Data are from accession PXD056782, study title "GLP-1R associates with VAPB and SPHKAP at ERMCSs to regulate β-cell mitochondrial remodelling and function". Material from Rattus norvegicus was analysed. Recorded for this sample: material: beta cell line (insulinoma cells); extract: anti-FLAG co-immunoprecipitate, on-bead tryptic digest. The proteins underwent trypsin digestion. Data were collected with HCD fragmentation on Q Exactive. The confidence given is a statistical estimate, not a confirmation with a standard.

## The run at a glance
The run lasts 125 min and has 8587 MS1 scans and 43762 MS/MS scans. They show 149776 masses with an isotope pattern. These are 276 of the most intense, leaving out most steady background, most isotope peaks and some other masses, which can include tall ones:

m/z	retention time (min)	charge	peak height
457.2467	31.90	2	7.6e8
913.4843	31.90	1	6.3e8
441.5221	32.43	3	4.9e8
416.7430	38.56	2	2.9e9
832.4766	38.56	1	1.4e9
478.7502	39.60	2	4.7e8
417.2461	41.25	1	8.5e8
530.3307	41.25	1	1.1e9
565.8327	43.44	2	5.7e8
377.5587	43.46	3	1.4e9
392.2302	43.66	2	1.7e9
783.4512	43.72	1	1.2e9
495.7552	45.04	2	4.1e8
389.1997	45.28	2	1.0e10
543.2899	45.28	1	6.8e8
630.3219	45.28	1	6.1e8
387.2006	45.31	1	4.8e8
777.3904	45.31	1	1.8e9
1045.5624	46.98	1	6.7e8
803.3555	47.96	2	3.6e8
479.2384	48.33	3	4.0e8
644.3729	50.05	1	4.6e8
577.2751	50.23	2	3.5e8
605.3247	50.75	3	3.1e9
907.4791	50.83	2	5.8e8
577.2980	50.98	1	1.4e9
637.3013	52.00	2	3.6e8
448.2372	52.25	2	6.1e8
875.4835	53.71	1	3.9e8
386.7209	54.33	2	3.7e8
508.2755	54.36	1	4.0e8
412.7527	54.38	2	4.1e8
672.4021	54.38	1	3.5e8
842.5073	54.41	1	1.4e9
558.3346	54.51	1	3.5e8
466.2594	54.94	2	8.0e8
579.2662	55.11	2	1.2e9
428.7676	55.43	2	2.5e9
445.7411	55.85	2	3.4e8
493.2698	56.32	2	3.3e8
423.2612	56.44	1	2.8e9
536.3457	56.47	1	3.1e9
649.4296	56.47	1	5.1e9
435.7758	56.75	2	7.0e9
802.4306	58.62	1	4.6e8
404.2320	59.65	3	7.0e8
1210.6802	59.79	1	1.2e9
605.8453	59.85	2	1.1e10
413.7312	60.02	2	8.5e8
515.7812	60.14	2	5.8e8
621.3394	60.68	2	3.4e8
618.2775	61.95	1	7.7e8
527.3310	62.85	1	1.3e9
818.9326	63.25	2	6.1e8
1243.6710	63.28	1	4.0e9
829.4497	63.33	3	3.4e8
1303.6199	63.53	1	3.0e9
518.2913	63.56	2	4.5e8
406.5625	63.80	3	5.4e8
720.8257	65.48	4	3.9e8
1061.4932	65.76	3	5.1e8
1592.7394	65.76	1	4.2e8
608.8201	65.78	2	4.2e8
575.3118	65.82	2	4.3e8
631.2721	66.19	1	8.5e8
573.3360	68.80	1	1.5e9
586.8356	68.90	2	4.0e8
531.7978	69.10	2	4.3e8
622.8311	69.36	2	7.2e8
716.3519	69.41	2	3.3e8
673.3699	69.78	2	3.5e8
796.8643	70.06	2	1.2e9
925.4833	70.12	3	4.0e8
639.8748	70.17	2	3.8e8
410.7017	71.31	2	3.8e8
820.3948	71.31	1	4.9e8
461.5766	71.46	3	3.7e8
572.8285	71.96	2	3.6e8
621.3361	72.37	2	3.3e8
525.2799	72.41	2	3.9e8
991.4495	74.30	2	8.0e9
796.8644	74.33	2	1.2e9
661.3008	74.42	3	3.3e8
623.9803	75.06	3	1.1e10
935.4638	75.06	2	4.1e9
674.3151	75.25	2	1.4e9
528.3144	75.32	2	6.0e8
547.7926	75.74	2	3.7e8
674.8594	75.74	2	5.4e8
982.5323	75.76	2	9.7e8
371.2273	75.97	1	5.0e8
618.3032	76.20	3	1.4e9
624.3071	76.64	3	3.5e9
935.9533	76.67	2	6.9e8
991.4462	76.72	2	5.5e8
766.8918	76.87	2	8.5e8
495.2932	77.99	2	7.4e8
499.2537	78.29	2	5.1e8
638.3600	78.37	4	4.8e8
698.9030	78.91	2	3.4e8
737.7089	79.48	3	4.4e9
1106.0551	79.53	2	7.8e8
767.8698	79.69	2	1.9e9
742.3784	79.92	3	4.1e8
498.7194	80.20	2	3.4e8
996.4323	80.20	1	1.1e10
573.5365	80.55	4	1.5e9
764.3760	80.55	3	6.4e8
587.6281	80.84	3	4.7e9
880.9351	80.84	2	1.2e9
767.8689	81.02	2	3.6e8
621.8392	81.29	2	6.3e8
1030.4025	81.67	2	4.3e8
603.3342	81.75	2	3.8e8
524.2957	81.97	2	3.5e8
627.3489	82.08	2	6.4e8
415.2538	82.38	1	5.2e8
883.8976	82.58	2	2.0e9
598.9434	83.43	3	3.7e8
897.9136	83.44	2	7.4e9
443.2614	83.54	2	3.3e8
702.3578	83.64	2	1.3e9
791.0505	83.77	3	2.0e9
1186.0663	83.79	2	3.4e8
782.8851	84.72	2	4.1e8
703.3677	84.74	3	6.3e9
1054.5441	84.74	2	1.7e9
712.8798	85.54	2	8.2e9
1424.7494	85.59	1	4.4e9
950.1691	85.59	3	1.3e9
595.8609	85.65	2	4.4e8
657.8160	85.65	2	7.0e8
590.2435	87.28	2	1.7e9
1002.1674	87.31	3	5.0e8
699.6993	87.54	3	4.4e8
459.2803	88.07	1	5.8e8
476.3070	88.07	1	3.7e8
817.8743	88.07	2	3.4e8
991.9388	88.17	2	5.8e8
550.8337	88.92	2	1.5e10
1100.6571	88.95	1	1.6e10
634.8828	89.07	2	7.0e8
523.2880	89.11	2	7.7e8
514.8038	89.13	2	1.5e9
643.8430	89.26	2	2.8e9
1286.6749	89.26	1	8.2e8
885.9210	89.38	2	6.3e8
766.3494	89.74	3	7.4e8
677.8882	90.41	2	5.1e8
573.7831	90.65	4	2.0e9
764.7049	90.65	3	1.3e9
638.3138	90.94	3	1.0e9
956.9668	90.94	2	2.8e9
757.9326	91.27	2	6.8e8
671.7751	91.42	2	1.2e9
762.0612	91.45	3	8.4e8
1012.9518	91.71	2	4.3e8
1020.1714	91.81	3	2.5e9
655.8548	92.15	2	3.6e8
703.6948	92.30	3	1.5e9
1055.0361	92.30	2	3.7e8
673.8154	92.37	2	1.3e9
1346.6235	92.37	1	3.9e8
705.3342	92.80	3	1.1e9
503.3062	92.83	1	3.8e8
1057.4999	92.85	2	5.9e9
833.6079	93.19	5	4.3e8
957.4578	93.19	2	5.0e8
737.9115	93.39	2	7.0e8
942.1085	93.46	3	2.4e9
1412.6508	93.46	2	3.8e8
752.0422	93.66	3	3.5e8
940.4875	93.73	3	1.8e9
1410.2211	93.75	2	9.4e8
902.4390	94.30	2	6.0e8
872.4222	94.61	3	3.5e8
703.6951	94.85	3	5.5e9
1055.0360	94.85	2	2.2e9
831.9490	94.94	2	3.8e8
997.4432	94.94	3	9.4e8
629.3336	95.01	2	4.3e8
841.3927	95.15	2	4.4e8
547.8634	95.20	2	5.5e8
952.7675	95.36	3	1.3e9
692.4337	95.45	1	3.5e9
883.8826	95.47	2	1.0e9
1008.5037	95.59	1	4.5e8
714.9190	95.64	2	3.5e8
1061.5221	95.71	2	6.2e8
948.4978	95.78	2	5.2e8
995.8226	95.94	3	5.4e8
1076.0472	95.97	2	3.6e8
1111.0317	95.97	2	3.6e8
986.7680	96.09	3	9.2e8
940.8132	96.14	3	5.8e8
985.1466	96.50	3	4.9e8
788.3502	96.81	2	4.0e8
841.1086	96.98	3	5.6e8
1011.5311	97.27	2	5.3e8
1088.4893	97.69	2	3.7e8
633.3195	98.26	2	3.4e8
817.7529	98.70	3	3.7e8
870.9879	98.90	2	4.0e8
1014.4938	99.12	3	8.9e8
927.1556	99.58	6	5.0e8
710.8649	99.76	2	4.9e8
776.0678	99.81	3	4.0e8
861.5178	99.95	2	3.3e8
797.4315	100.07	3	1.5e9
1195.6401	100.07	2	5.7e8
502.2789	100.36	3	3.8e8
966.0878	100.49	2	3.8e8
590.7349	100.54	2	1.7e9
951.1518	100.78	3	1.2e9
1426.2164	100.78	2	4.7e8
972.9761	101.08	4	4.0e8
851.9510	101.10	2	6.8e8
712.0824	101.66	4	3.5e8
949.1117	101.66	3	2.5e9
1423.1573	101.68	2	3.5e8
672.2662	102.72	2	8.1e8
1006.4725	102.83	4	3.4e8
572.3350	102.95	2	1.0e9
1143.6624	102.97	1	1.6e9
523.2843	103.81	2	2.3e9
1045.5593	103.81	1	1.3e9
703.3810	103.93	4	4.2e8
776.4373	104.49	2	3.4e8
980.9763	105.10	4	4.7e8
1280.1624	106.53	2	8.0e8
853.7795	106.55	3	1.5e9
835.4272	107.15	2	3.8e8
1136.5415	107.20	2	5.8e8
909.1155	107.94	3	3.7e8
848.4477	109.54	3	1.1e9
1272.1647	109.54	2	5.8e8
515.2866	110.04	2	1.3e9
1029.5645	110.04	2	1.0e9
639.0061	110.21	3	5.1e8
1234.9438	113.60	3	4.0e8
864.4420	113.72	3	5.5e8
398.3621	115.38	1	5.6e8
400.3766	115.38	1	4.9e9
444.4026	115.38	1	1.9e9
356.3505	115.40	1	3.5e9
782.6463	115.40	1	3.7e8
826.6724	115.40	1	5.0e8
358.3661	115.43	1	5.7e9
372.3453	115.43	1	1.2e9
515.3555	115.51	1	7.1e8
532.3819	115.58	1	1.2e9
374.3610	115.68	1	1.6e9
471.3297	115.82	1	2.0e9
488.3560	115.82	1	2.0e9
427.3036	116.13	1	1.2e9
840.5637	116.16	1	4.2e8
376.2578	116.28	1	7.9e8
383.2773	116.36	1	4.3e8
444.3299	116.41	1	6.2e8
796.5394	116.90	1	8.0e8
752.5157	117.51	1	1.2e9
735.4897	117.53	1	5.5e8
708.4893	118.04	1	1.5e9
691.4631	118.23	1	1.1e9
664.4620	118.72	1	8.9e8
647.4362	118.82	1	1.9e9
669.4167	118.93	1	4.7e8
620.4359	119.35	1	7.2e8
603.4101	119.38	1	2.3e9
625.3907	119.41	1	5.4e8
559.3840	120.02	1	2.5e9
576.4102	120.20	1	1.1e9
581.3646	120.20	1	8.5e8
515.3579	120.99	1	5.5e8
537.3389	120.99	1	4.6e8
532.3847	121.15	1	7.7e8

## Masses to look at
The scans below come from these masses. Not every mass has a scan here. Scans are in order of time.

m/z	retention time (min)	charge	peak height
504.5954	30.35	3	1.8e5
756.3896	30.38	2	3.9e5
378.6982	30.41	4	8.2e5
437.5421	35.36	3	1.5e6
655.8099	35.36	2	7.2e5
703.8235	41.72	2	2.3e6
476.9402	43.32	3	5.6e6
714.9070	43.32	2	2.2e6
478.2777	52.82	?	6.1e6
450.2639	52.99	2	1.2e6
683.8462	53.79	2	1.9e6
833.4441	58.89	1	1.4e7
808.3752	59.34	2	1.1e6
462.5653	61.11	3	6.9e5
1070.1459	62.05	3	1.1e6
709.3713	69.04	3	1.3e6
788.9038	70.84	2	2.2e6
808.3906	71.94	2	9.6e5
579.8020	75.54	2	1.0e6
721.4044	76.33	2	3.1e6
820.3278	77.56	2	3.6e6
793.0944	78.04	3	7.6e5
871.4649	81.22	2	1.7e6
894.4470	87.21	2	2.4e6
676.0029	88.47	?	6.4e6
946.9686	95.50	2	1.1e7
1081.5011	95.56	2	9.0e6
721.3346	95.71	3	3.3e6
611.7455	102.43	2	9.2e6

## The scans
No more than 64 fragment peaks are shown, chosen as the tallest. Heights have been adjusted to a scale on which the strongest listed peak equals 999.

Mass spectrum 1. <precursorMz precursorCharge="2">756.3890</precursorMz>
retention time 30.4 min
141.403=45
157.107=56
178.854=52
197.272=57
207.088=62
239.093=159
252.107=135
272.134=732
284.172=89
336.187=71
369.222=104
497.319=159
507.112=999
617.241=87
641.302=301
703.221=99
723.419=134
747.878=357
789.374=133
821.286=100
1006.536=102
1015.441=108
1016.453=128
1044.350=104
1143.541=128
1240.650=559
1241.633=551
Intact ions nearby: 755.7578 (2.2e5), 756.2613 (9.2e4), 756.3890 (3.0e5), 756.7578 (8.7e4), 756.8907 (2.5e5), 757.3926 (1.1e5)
Likeliest peptide: RDPHPGEPEKPPR
Est. probability: 90%
Lower-ranked matches: none
Fragment assignments: 157.107: y1-H2O | 272.134: b2 | 369.222: y3 | 497.319: y4 | 723.419: y6 | 747.878: precursor-NH3 2+ | 789.374: b7 | 1006.536: y9 | 1015.441: b9 | 1016.453: b9 13C | 1143.541: b10 | 1240.650: y11

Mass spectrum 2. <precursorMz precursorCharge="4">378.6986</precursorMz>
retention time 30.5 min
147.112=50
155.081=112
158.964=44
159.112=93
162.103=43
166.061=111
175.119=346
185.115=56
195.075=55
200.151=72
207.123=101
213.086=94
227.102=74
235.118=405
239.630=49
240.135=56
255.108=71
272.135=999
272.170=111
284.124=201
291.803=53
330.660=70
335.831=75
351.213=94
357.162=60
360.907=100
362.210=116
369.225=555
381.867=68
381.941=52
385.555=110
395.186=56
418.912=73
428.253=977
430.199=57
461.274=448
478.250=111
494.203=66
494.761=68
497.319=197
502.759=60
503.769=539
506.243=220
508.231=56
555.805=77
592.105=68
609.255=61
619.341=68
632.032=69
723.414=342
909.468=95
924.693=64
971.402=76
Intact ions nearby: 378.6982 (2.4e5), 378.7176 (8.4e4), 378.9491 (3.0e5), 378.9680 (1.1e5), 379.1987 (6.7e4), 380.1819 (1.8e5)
The same neutral mass as scan 1, in a different charge state and at about the same time. The peaks in common include that scan's b2, y3, y4 and y6.
Likeliest peptide: RDPHPGEPEKPPR
Est. probability: 99%
Lower-ranked matches: none
Fragment assignments: 155.081: int(PG) | 175.119: y1 | 185.115: y3 2+ | 207.123: int(PH-CO) | 213.086: int(DP) | 227.102: int(EP) | 235.118: int(PH) | 255.108: b2-NH3 | 272.135: b2 | 272.170: y2 | 284.124: int(PGE) | 330.660: b6 2+ | 351.213: y3-H2O | 362.210: y6 2+ | 369.225: y3 | 381.867: y10 3+ | 395.186: b7 2+ | 478.250: a4 | 494.761: y9-H2O 2+ | 497.319: y4 | 503.769: y9 2+ | 506.243: b4 | 508.231: b9 2+ | 723.414: y6 | 909.468: y8

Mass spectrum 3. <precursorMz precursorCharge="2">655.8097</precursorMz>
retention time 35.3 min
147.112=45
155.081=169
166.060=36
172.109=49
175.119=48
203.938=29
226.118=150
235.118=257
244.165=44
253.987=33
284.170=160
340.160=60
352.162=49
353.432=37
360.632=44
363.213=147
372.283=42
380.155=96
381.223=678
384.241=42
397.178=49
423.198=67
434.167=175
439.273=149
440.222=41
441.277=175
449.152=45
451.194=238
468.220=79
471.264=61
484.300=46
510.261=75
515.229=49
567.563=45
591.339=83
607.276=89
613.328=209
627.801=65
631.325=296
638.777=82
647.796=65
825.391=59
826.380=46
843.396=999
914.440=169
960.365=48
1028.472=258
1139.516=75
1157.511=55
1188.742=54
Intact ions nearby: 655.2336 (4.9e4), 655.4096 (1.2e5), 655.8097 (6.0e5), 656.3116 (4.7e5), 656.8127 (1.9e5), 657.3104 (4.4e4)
Likeliest peptide: GPQNAPDSYPHK
Est. probability: 99%
Lower-ranked matches: none
Fragment assignments: 147.112: y1 | 155.081: b2 | 226.118: int(PQ) | 235.118: int(PH) | 284.170: y2 | 340.160: int(PQN) | 363.213: y3-H2O | 380.155: b4-NH3 | 381.223: y3 | 397.178: b4 | 440.222: a5 | 451.194: b5-NH3 | 468.220: b5 | 631.325: y5 | 825.391: y7-H2O | 826.380: y7-NH3 | 843.396: y7 | 914.440: y8 | 1028.472: y9 | 1139.516: y10-NH3

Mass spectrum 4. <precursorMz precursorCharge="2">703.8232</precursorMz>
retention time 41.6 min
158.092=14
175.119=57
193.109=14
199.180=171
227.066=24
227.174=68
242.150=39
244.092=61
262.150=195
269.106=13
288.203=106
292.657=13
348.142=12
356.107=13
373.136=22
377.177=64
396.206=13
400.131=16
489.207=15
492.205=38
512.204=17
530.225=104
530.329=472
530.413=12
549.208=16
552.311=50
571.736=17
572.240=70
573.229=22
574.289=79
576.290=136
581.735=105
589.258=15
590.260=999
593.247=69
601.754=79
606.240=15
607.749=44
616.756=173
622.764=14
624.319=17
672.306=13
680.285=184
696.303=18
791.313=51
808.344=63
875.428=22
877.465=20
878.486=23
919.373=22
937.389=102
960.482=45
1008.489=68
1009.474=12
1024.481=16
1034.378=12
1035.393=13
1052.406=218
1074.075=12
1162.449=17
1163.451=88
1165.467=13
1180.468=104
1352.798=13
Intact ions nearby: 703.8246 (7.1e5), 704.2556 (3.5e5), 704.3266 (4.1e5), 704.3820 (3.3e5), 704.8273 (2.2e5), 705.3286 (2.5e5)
Likeliest peptide: LLQDEQSTDDSR
Est. probability: 99%
Lower-ranked matches: none
Fragment assignments: 158.092: y1-NH3 | 175.119: y1 | 199.180: a2 | 227.174: b2 | 262.150: y2 | 373.136: int(QDE) | 377.177: y3 | 492.205: y4 | 581.735: y10-H2O 2+ | 593.247: y5 | 680.285: y6 | 791.313: y7-NH3 | 808.344: y7 | 919.373: y8-H2O | 937.389: y8 | 1035.393: y9-NH3 | 1052.406: y9 | 1162.449: y10-H2O | 1163.451: y10-NH3 | 1180.468: y10

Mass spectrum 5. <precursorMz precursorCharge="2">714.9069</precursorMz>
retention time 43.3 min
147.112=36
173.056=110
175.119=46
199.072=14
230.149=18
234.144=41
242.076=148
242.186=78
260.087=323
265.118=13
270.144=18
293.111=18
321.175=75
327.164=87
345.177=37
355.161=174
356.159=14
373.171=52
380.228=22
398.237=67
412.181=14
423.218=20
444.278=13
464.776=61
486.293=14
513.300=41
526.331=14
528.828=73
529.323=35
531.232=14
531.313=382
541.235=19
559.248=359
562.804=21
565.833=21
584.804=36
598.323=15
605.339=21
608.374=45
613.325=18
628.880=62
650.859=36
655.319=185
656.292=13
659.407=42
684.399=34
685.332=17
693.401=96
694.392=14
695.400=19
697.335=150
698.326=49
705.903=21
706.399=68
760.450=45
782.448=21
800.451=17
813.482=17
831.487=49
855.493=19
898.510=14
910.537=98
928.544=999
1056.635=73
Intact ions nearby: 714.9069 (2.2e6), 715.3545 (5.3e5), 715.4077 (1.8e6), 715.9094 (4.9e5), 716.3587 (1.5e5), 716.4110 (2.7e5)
Likeliest peptide: [+43.0058]-ESLKPATKPLSSK
Est. probability: 90%
Lower-ranked matches: none
Fragment assignments: 147.112: y1 | 173.056: b1 | 230.149: int(TK) | 234.144: y2 | 242.076: b2-H2O | 242.186: int(LK) | 260.087: b2 | 270.144: int(PAT) | 321.175: y3 | 345.177: a3 | 355.161: b3-H2O | 373.171: b3 | 398.237: int(KPAT) | 464.776: y9 2+ | 513.300: y5-H2O | 528.828: y10 2+ | 531.313: y5 | 598.323: b5 | 608.374: int(PATKPL) | 628.880: y12 2+ | 659.407: y6 | 705.903: precursor-H2O 2+ | 706.399: precursor-NH3 2+ | 760.450: y7 | 813.482: y8-H2O | 831.487: y8 | 910.537: y9-H2O | 928.544: y9 | 1056.635: y10

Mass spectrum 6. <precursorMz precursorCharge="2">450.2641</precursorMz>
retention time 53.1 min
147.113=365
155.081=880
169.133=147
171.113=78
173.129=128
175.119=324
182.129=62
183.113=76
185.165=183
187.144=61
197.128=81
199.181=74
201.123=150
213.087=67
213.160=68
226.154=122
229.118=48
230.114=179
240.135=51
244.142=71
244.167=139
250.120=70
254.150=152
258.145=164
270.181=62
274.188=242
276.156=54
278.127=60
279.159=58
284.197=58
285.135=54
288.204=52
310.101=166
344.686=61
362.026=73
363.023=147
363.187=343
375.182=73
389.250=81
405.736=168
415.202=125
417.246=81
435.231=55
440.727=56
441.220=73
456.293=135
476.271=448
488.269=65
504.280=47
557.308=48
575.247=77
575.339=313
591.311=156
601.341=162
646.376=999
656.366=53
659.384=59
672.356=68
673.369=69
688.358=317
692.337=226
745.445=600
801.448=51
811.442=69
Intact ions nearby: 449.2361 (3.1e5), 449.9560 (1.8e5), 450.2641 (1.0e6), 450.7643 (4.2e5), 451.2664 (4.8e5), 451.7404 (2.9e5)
Likeliest peptide: GPVAVLSEK
Est. probability: 99%
Lower-ranked matches: none
Fragment assignments: 147.113: y1 | 155.081: b2 | 169.133: int(PV-CO) | 171.113: int(VA) | 173.129: int(LS-CO) | 183.113: int(LS-H2O) | 185.165: int(VL-CO) | 197.128: int(PV) | 201.123: int(LS) | 213.160: int(VL) | 226.154: a3 | 254.150: b3 | 258.145: y2-H2O | 270.181: int(VAV) | 276.156: y2 | 284.197: int(AVL) | 363.187: y3 | 476.271: y4 | 575.339: y5 | 646.376: y6 | 745.445: y7

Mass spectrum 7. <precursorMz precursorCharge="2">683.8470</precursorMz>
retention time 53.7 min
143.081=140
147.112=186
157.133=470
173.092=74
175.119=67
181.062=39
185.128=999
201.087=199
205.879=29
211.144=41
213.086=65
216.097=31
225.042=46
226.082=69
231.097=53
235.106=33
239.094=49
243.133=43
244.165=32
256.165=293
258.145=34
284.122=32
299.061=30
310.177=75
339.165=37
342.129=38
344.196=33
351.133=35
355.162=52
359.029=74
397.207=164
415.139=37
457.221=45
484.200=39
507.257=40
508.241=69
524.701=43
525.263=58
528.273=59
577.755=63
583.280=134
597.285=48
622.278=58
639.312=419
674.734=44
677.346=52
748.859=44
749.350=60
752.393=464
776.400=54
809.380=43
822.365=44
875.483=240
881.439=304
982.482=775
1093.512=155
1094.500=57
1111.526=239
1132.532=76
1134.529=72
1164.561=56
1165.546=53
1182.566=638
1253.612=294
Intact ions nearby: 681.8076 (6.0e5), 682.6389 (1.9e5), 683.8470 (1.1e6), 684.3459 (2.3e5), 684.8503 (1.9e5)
Likeliest peptide: IAAETELNQSYK
Est. probability: 99%
Lower-ranked matches: none
Fragment assignments: 143.081: int(AA) | 147.112: y1 | 157.133: a2 | 173.092: int(AE-CO) | 185.128: b2 | 201.087: int(AE) | 213.086: int(ET-H2O) | 216.097: int(QS) | 231.097: int(ET) | 243.133: int(EL) | 256.165: b3 | 310.177: y2 | 397.207: y3 | 507.257: y4-H2O | 508.241: y4-NH3 | 525.263: y4 | 583.280: y10-NH3 2+ | 597.285: b6-H2O | 622.278: y5-NH3 | 639.312: y5 | 752.393: y6 | 881.439: y7 | 982.482: y8 | 1093.512: y9-H2O | 1094.500: y9-NH3 | 1111.526: y9 | 1164.561: y10-H2O | 1165.546: y10-NH3 | 1182.566: y10 | 1253.612: y11

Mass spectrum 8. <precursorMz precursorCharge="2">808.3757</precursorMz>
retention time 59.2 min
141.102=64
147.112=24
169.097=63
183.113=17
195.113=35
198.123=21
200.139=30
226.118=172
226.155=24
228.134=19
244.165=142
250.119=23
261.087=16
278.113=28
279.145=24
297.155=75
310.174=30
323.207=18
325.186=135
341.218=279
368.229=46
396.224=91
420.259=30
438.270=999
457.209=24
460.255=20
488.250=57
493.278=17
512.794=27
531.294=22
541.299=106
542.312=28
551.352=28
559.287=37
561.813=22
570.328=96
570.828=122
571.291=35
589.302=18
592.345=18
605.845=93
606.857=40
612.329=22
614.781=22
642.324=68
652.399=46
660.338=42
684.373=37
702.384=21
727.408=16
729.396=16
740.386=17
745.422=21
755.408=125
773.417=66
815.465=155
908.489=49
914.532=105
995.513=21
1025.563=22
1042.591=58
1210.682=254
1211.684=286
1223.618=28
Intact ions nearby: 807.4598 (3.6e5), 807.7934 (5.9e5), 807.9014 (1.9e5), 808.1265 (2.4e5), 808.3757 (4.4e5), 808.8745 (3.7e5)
Likeliest peptide: NYDPMSPAGAAPPAEK
Est. probability: 90%
Lower-ranked matches: none
Fragment assignments: 147.112: y1 | 250.119: a2 | 261.087: b2-NH3 | 278.113: b2 | 541.299: y5 | 612.329: y6 | 740.386: y8 | 908.489: y10 | 995.513: y11 | 1223.618: y13

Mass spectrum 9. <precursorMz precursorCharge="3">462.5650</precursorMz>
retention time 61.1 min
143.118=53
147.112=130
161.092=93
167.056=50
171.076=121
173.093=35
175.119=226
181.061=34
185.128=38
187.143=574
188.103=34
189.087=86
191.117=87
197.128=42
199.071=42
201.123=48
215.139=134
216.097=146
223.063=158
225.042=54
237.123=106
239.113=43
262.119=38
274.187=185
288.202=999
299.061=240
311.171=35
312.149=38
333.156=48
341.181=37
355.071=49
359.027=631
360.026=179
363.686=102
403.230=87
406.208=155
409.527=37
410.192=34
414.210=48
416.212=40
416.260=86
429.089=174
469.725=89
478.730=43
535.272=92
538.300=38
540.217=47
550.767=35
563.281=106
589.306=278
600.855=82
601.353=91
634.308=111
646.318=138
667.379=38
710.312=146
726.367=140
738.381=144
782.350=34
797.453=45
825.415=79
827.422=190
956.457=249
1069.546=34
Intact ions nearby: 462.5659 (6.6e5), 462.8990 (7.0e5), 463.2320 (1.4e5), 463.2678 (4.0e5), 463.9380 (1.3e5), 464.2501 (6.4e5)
Likeliest peptide: TNTLETHWDIR
Est. probability: 99%
Lower-ranked matches: none
Fragment assignments: 175.119: y1 | 188.103: a2 | 199.071: b2-NH3 | 216.097: b2 | 288.202: y2 | 363.686: y5 2+ | 403.230: y3 | 414.210: y6 2+ | 469.725: y7-H2O 2+ | 478.730: y7 2+ | 535.272: y8 2+ | 540.217: int(THWD) | 589.306: y4 | 634.308: y10-NH3 2+ | 726.367: y5 | 827.422: y6 | 956.457: y7 | 1069.546: y8

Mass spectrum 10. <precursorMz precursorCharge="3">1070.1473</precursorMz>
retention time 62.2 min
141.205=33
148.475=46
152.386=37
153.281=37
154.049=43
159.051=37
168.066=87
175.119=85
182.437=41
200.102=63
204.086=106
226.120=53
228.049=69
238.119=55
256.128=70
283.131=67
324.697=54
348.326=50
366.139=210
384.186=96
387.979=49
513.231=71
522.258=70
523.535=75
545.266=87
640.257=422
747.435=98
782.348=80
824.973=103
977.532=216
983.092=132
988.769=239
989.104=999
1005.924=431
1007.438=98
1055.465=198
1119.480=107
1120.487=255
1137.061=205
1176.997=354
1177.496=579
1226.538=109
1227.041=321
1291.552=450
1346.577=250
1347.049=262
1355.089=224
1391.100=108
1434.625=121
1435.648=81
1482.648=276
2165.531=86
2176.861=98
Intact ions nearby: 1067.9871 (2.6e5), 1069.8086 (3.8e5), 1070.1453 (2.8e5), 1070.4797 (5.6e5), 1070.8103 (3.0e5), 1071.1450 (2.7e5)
Likeliest peptide: GSVPSAQEVDQVSSSADETEDERSEAENVR isolated at M+1
Est. probability: 90%
Lower-ranked matches: none
Fragment assignments: 175.119: y1 | 226.120: b3-H2O | 238.119: int(PSA-H2O) | 256.128: int(PSA) | 384.186: int(PSAQ) | 513.231: int(PSAQE) | 545.266: y9 2+ | 782.348: y13 2+ | 988.769: y27 3+ | 989.104: y27 3+ 13C | 1005.924: y18 2+ | 1055.465: y19 2+ | 1119.480: y20 2+ | 1176.997: y21 2+ | 1177.496: y21 2+ 13C | 1226.538: y22 2+ | 1227.041: y22 2+ 13C | 1346.577: y24-NH3 2+ | 1355.089: y24 2+ | 1434.625: y12 | 1482.648: y27 2+

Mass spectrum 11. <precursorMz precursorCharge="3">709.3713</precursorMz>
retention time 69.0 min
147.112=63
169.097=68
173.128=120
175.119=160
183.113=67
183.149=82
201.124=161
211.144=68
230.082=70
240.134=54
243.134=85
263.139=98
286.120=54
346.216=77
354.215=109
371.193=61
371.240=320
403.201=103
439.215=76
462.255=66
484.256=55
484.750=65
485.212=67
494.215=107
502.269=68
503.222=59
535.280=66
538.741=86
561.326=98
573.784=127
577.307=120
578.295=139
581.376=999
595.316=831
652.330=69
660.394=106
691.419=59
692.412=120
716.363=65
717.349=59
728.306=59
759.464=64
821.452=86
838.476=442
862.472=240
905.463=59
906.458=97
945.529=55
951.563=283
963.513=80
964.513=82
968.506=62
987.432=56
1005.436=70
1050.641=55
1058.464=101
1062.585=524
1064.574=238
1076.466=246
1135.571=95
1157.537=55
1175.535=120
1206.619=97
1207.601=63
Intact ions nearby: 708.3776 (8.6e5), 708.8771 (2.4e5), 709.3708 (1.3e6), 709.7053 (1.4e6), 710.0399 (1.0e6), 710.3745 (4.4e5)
Likeliest peptide: EETKEESTAAVLEQPIPVR
Est. probability: 90%
Lower-ranked matches: none
Fragment assignments: 175.119: y1 | 183.149: int(PI-CO) | 211.144: int(PI) | 243.134: int(LE) | 354.215: y3-NH3 | 371.193: int(LEQ) | 371.240: y3 | 494.215: b9-H2O 2+ | 503.222: b9 2+ | 538.741: b10 2+ | 581.376: y5 | 692.412: y6-NH3 | 728.306: b6-H2O | 821.452: y7-NH3 | 838.476: y7 | 951.563: y8 | 987.432: b9-H2O | 1005.436: b9 | 1058.464: b10-H2O | 1076.466: b10 | 1157.537: b11-H2O | 1175.535: b11

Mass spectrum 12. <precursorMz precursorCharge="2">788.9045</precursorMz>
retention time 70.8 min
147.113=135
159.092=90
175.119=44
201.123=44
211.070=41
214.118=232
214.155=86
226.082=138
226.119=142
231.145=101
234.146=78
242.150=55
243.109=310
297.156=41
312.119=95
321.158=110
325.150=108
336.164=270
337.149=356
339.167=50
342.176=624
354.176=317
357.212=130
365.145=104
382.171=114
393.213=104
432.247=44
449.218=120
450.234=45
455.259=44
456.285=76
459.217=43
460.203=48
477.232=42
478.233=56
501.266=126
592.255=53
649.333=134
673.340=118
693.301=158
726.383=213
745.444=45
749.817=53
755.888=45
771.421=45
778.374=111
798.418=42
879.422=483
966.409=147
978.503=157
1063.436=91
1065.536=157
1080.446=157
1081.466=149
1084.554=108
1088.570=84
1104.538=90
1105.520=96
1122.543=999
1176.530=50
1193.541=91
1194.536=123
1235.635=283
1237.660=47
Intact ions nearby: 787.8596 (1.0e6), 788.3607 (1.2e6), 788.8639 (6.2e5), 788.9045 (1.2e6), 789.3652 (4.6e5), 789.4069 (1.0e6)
Likeliest peptide: VNQIGSVTESLQACK
Est. probability: 85%
Lower-ranked matches: VNQIGSVTESIQACK (prob. 15%)
Fragment assignments, taking the likeliest candidate: 147.113: y1 | 201.123: int(VT) | 214.118: b2 | 214.155: int(QI-CO) | 242.150: int(QI) | 243.109: int(NQ) | 321.158: y3 | 325.150: b3-NH3 | 342.176: b3 | 357.212: int(IGSV) | 449.218: y4 | 455.259: b4 | 649.333: y6 | 673.340: y13-H2O 2+ | 778.374: y7 | 879.422: y8 | 1104.538: y11-H2O | 1105.520: y11-NH3 | 1122.543: y11 | 1235.635: y12

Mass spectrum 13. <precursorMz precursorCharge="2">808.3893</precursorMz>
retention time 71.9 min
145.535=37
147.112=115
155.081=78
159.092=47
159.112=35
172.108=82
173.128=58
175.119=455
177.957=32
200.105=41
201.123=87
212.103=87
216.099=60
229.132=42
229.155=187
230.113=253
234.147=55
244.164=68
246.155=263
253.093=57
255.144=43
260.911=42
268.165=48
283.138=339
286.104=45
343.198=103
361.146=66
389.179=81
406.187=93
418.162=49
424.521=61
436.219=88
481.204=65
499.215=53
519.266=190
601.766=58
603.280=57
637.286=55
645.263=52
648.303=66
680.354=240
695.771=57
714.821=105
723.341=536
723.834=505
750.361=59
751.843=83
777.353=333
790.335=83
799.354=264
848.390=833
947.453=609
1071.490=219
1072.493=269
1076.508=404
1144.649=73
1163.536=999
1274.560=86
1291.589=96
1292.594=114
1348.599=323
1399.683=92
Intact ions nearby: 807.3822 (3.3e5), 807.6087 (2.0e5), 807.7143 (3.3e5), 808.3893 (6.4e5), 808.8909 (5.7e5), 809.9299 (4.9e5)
Likeliest peptide: LGPGQSEVAEELCQR
Est. probability: 99%
Lower-ranked matches: none
Fragment assignments: 155.081: int(GP) | 175.119: y1 | 212.103: int(GPG) | 216.099: int(QS) | 268.165: b3 | 283.138: int(PGQ) | 406.187: y3 | 436.219: b5-NH3 | 499.215: int(PGQSE) | 519.266: y4 | 637.286: y11-H2O 2+ | 648.303: y5 | 714.821: y13-NH3 2+ | 723.341: y13 2+ | 751.843: y14 2+ | 777.353: y6 | 848.390: y7 | 947.453: y8 | 1076.508: y9 | 1163.536: y10 | 1274.560: y11-NH3 | 1291.589: y11 | 1292.594: y11 13C | 1348.599: y12

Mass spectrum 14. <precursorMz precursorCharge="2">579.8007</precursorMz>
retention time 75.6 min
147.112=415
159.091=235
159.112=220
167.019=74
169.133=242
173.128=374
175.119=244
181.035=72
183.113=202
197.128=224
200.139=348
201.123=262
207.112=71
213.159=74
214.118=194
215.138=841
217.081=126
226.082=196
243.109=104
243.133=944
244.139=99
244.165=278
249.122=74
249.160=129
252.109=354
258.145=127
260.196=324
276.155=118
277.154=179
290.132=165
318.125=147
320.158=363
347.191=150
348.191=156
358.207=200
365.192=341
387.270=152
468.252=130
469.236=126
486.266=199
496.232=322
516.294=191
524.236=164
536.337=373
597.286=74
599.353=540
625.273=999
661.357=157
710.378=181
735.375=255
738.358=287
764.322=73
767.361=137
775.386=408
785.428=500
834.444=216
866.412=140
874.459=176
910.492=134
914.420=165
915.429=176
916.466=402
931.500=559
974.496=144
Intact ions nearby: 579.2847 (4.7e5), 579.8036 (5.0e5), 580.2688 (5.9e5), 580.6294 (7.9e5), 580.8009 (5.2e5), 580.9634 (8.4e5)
Likeliest peptide: LEMWLQNPK
Est. probability: 99%
Lower-ranked matches: none
Fragment assignments: 147.112: y1 | 159.091: Imm-W | 215.138: a2 | 243.133: b2 | 244.165: y2 | 358.207: y3 | 468.252: y4-H2O | 469.236: y4-NH3 | 486.266: y4 | 599.353: y5 | 785.428: y6 | 915.429: b7 | 916.466: y7

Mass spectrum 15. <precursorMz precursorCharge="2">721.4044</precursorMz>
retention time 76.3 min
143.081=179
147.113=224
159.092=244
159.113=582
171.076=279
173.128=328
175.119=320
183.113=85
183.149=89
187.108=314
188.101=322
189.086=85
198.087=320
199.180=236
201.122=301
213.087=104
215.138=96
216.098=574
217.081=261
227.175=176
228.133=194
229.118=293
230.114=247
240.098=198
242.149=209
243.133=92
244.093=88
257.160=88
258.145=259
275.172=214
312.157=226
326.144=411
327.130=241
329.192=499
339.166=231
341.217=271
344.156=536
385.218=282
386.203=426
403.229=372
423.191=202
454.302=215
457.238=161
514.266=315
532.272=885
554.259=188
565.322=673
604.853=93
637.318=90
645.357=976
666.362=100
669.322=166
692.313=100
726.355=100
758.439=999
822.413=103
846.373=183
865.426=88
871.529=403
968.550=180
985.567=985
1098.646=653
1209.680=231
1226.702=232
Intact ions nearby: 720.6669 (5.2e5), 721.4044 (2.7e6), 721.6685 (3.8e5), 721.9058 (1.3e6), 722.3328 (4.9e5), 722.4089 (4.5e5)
Likeliest peptide: NTQLNLLLEQQK
Est. probability: 99%
Lower-ranked matches: none
Fragment assignments: 147.113: y1 | 188.101: a2 | 198.087: b2-H2O | 199.180: int(LL-CO) | 215.138: int(LE-CO) | 216.098: b2 | 227.175: int(LL) | 228.133: int(LN) | 230.114: int(TQ) | 242.149: int(QL) | 243.133: int(LE) | 257.160: y2-H2O | 258.145: y2-NH3 | 275.172: y2 | 326.144: b3-H2O | 327.130: b3-NH3 | 341.217: int(LNL) | 344.156: b3 | 385.218: y3-H2O | 386.203: y3-NH3 | 403.229: y3 | 454.302: int(LNLL) | 457.238: b4 | 514.266: y4-H2O | 532.272: y4 | 554.259: b5-NH3 | 604.853: y10-H2O 2+ | 645.357: y5 | 666.362: b6-H2O | 758.439: y6 | 871.529: y7 | 968.550: y8-NH3 | 985.567: y8 | 1098.646: y9 | 1209.680: y10-NH3 | 1226.702: y10

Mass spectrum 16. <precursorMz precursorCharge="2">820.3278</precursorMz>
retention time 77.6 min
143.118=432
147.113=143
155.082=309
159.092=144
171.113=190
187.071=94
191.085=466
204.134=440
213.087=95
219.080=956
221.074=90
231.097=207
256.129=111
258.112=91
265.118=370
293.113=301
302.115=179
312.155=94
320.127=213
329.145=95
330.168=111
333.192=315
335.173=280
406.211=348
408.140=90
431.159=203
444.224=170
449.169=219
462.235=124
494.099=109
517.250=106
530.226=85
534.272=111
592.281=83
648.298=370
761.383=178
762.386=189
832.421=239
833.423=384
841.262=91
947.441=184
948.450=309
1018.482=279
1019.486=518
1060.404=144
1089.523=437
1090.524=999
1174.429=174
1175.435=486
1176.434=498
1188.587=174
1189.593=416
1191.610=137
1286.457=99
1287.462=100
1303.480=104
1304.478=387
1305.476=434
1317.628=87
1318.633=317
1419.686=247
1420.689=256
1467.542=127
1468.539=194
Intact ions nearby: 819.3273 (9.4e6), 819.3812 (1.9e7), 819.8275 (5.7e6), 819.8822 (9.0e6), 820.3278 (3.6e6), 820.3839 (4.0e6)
Likeliest peptide: GLYEDCSSCFQAMGK isolated at M+1
Est. probability: 90%
Lower-ranked matches: none
Fragment assignments: 143.118: a2 | 147.113: y1 | 171.113: b2 | 204.134: y2 | 335.173: y3 | 406.211: y4 | 408.140: int(YED) | 517.250: y5-NH3 | 534.272: y5 | 1176.434: y11 | 1286.457: b12-H2O | 1287.462: b12-NH3 | 1304.478: b12 | 1305.476: y12 | 1468.539: y13

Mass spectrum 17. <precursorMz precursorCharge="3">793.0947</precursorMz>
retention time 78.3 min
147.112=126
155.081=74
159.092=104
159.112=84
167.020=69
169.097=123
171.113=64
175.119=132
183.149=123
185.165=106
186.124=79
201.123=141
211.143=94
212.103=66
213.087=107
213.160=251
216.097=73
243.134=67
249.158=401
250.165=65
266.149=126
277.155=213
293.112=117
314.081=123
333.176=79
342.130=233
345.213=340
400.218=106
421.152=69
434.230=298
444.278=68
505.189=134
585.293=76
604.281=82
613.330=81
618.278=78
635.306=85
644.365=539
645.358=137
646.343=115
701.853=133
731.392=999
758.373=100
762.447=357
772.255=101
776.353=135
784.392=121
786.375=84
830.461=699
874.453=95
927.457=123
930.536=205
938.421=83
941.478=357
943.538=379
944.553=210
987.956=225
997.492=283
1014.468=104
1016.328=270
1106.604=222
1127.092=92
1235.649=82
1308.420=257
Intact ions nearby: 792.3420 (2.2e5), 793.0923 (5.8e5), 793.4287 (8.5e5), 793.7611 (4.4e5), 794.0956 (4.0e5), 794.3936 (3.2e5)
Likeliest peptide: ASKPLPPAPAPDEYLVSPITGEK
Est. probability: 99%
Lower-ranked matches: none
Fragment assignments: 147.112: y1 | 249.158: b5 2+ | 266.149: int(PPA) | 333.176: y3 | 342.130: int(PDE) | 434.230: y4 | 505.189: int(PDEY) | 618.278: int(PDEYL) | 644.365: y6 | 731.392: y7 | 762.447: b8 | 830.461: y8 | 930.536: b10 | 943.538: y9 | 1106.604: y10 | 1235.649: y11

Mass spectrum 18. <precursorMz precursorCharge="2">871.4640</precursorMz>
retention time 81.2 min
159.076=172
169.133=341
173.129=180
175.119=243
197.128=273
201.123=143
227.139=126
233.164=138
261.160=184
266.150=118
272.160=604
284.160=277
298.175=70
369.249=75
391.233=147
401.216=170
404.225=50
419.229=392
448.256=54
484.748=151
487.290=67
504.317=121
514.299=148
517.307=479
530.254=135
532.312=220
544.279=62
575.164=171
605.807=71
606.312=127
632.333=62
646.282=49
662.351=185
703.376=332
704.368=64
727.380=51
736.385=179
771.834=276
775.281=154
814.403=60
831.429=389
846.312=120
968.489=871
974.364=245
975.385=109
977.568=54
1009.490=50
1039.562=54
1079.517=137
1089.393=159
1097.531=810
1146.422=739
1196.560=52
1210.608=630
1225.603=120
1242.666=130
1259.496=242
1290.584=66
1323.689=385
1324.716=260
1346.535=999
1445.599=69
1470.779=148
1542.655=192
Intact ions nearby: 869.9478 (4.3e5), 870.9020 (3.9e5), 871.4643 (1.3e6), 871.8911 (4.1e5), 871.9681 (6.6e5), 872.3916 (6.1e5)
Likeliest peptide: unidentified

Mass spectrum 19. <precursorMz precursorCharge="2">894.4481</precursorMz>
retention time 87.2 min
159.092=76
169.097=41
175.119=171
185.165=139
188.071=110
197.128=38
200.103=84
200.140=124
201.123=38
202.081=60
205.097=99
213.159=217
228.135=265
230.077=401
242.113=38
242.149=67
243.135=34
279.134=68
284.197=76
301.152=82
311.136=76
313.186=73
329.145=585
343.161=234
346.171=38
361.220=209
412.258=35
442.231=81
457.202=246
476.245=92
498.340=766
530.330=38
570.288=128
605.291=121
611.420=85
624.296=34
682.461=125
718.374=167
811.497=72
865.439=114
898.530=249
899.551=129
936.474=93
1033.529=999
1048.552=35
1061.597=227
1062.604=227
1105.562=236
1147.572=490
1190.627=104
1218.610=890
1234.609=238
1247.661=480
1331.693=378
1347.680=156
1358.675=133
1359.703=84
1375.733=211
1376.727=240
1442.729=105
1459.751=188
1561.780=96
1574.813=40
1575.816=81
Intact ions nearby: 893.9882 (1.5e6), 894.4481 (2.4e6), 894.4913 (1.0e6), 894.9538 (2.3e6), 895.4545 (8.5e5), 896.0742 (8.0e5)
Likeliest peptide: NDVQIANPAFIEDSVR
Est. probability: 99%
Lower-ranked matches: none
Fragment assignments: 169.097: int(PA) | 175.119: y1 | 200.140: int(VQ-CO) | 202.081: a2 | 228.135: int(VQ) | 230.077: b2 | 242.149: int(QI) | 243.135: int(IE) | 301.152: a3 | 311.136: b3-H2O | 313.186: int(QIA) | 329.145: b3 | 343.161: int(DVQ) | 361.220: y3 | 457.202: b4 | 476.245: y4 | 570.288: b5 | 605.291: y5 | 624.296: b6-NH3 | 718.374: y6 | 865.439: y7 | 936.474: y8 | 1033.529: y9 | 1147.572: y10 | 1218.610: y11 | 1331.693: y12 | 1442.729: y13-NH3 | 1459.751: y13
Probable co-eluting peptide: VLAQQGEYSEAIPILR (2+), giving 213.159: b2 | 284.197: b3 | 412.258: b4 | 498.340: y4 | 611.420: y5 | 682.461: y6 | 811.497: y7 | 898.530: y8 | 1061.597: y9 | 1247.661: y11 | 1574.813: y14

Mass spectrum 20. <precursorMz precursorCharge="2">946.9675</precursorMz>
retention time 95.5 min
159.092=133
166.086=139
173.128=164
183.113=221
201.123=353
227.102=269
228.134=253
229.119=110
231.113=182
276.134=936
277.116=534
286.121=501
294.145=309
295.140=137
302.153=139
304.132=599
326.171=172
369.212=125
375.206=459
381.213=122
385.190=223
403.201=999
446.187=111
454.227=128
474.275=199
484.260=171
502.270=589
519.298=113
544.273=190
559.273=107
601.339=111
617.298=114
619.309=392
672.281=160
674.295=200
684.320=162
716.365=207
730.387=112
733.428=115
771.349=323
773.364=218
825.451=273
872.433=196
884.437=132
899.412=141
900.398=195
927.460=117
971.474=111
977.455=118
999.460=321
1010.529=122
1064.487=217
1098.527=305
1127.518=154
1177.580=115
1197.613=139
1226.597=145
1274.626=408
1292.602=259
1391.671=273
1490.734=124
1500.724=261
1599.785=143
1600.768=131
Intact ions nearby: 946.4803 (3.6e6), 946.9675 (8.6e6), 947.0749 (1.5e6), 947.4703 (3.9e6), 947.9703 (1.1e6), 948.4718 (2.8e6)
Likeliest peptide: VTCVVVDISKDDPEVQF
Est. probability: 99%
Lower-ranked matches: none
Fragment assignments: 166.086: y1 | 173.128: a2 | 183.113: b2-H2O | 201.123: b2 | 227.102: int(PE) | 228.134: int(VQ) | 229.119: int(DI) | 276.134: a3 | 277.116: y2-NH3 | 286.121: b3-H2O | 294.145: y2 | 302.153: int(CVV) | 304.132: b3 | 326.171: int(PEV) | 375.206: y3-H2O | 385.190: b4-H2O | 403.201: b4 | 446.187: int(SKDD) | 454.227: int(PEVQ) | 474.275: a5 | 484.260: b5-H2O | 502.270: b5 | 601.339: b6 | 619.309: y5 | 716.365: b7 | 977.455: y8 | 1064.487: y9 | 1177.580: y10 | 1274.626: b12 | 1292.602: y11 | 1391.671: y12 | 1490.734: y13 | 1500.724: b14 | 1599.785: b15

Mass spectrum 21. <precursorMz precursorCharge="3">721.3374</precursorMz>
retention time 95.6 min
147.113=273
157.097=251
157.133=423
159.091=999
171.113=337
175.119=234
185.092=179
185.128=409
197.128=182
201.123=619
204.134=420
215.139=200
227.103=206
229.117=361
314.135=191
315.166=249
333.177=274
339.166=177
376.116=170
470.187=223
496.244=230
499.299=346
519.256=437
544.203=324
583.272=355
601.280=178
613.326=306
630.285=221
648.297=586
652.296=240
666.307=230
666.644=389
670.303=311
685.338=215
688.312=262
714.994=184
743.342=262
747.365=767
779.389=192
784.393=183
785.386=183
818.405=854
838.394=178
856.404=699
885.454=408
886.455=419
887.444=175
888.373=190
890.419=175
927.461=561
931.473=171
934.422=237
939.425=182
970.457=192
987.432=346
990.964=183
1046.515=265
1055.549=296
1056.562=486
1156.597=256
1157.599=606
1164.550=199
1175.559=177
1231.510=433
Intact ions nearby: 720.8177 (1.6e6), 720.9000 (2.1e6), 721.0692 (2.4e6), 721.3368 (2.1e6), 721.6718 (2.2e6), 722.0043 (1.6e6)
Likeliest peptide: SPESLSSPAMEDLAVEWEGK
Est. probability: 99%
Lower-ranked matches: none
Fragment assignments: 147.113: y1 | 157.097: a2 | 157.133: int(LA-CO) | 159.091: Imm-W | 171.113: int(AV) | 185.092: b2 | 185.128: int(LA) | 201.123: int(SL) | 204.134: y2 | 227.103: int(PE) | 229.117: int(DL) | 314.135: b3 | 315.166: y3-H2O | 333.177: y3 | 376.116: int(MED) | 496.244: b5-H2O | 519.256: y4 | 544.203: int(PAMED) | 583.272: b6-H2O | 601.280: b6 | 630.285: y5-H2O | 648.297: y5 | 670.303: b7-H2O | 688.312: b7 | 747.365: y6 | 818.405: y7 | 838.394: b9-H2O | 856.404: b9 | 987.432: b10 | 1046.515: y9 | 1175.559: y10 | 1231.510: b12

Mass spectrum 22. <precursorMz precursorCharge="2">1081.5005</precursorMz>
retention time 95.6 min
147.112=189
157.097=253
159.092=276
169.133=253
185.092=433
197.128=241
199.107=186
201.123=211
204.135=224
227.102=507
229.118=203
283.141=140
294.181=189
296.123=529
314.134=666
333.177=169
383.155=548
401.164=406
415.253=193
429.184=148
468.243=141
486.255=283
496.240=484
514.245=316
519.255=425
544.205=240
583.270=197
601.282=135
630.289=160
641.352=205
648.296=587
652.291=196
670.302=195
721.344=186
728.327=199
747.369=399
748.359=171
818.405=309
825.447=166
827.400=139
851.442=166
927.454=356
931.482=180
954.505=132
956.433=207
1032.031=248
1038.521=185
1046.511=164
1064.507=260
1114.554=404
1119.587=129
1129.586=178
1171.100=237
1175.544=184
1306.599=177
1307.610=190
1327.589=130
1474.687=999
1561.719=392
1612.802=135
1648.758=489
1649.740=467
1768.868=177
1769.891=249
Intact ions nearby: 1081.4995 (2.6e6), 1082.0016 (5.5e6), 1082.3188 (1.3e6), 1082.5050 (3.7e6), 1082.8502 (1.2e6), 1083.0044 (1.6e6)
Same neutral mass as scan 21, at another charge and at about the same time. Shared peaks include that scan's y2, y3, y4, y5, y6, y7, y9 and y10.
Likeliest peptide: SPESLSSPAMEDLAVEWEGK
Est. probability: 99%
Lower-ranked matches: none
Fragment assignments: 147.112: y1 | 157.097: a2 | 159.092: Imm-W | 185.092: b2 | 199.107: int(PE-CO) | 201.123: int(SL) | 204.135: y2 | 227.102: int(PE) | 229.118: int(DL) | 296.123: b3-H2O | 314.134: b3 | 333.177: y3 | 383.155: b4-H2O | 401.164: b4 | 486.255: a5 | 496.240: b5-H2O | 514.245: b5 | 519.255: y4 | 544.205: int(PAMED) | 583.270: b6-H2O | 601.282: b6 | 630.289: y5-H2O | 648.296: y5 | 670.302: b7-H2O | 747.369: y6 | 818.405: y7 | 931.482: y8 | 1046.511: y9 | 1175.544: y10 | 1306.599: y11 | 1307.610: y11 13C | 1474.687: y13 | 1561.719: y14 | 1648.758: y15

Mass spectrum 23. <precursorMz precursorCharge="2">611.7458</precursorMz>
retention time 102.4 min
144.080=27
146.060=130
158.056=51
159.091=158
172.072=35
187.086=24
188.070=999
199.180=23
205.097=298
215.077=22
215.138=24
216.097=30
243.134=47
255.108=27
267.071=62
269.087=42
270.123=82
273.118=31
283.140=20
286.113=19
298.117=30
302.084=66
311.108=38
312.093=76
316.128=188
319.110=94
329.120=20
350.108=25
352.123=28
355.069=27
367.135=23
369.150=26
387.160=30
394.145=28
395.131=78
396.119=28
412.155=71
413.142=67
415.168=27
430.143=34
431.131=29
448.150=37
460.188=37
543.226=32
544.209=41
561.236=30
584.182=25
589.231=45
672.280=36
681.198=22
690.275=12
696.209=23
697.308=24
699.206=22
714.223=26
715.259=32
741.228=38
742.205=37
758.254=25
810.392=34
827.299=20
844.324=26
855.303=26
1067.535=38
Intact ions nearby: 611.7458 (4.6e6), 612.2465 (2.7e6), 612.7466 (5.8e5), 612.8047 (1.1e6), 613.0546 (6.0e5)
Likeliest peptide: no reliable match

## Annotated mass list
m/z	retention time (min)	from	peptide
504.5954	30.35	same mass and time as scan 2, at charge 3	RDPHPGEPEKPPR
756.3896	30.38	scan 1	RDPHPGEPEKPPR
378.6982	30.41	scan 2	RDPHPGEPEKPPR
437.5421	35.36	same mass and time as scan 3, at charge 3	GPQNAPDSYPHK
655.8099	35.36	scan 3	GPQNAPDSYPHK
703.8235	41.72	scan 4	LLQDEQSTDDSR
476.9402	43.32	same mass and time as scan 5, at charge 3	[+43.0058]-ESLKPATKPLSSK
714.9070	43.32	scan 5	[+43.0058]-ESLKPATKPLSSK
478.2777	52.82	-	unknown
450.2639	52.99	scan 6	GPVAVLSEK
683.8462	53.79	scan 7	IAAETELNQSYK
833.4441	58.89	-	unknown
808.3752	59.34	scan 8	NYDPMSPAGAAPPAEK
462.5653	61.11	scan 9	TNTLETHWDIR
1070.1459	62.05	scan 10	GSVPSAQEVDQVSSSADETEDERSEAENVR isolated at M+1
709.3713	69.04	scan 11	EETKEESTAAVLEQPIPVR
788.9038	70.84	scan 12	VNQIGSVTESLQACK
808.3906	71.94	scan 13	LGPGQSEVAEELCQR
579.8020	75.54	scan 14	LEMWLQNPK
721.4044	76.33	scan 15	NTQLNLLLEQQK
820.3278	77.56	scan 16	GLYEDCSSCFQAMGK isolated at M+1
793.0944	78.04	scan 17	ASKPLPPAPAPDEYLVSPITGEK
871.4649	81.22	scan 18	unknown
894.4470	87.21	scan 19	NDVQIANPAFIEDSVR
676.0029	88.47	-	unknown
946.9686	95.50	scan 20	VTCVVVDISKDDPEVQF
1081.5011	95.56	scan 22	SPESLSSPAMEDLAVEWEGK
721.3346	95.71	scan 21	SPESLSSPAMEDLAVEWEGK
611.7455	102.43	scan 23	unknown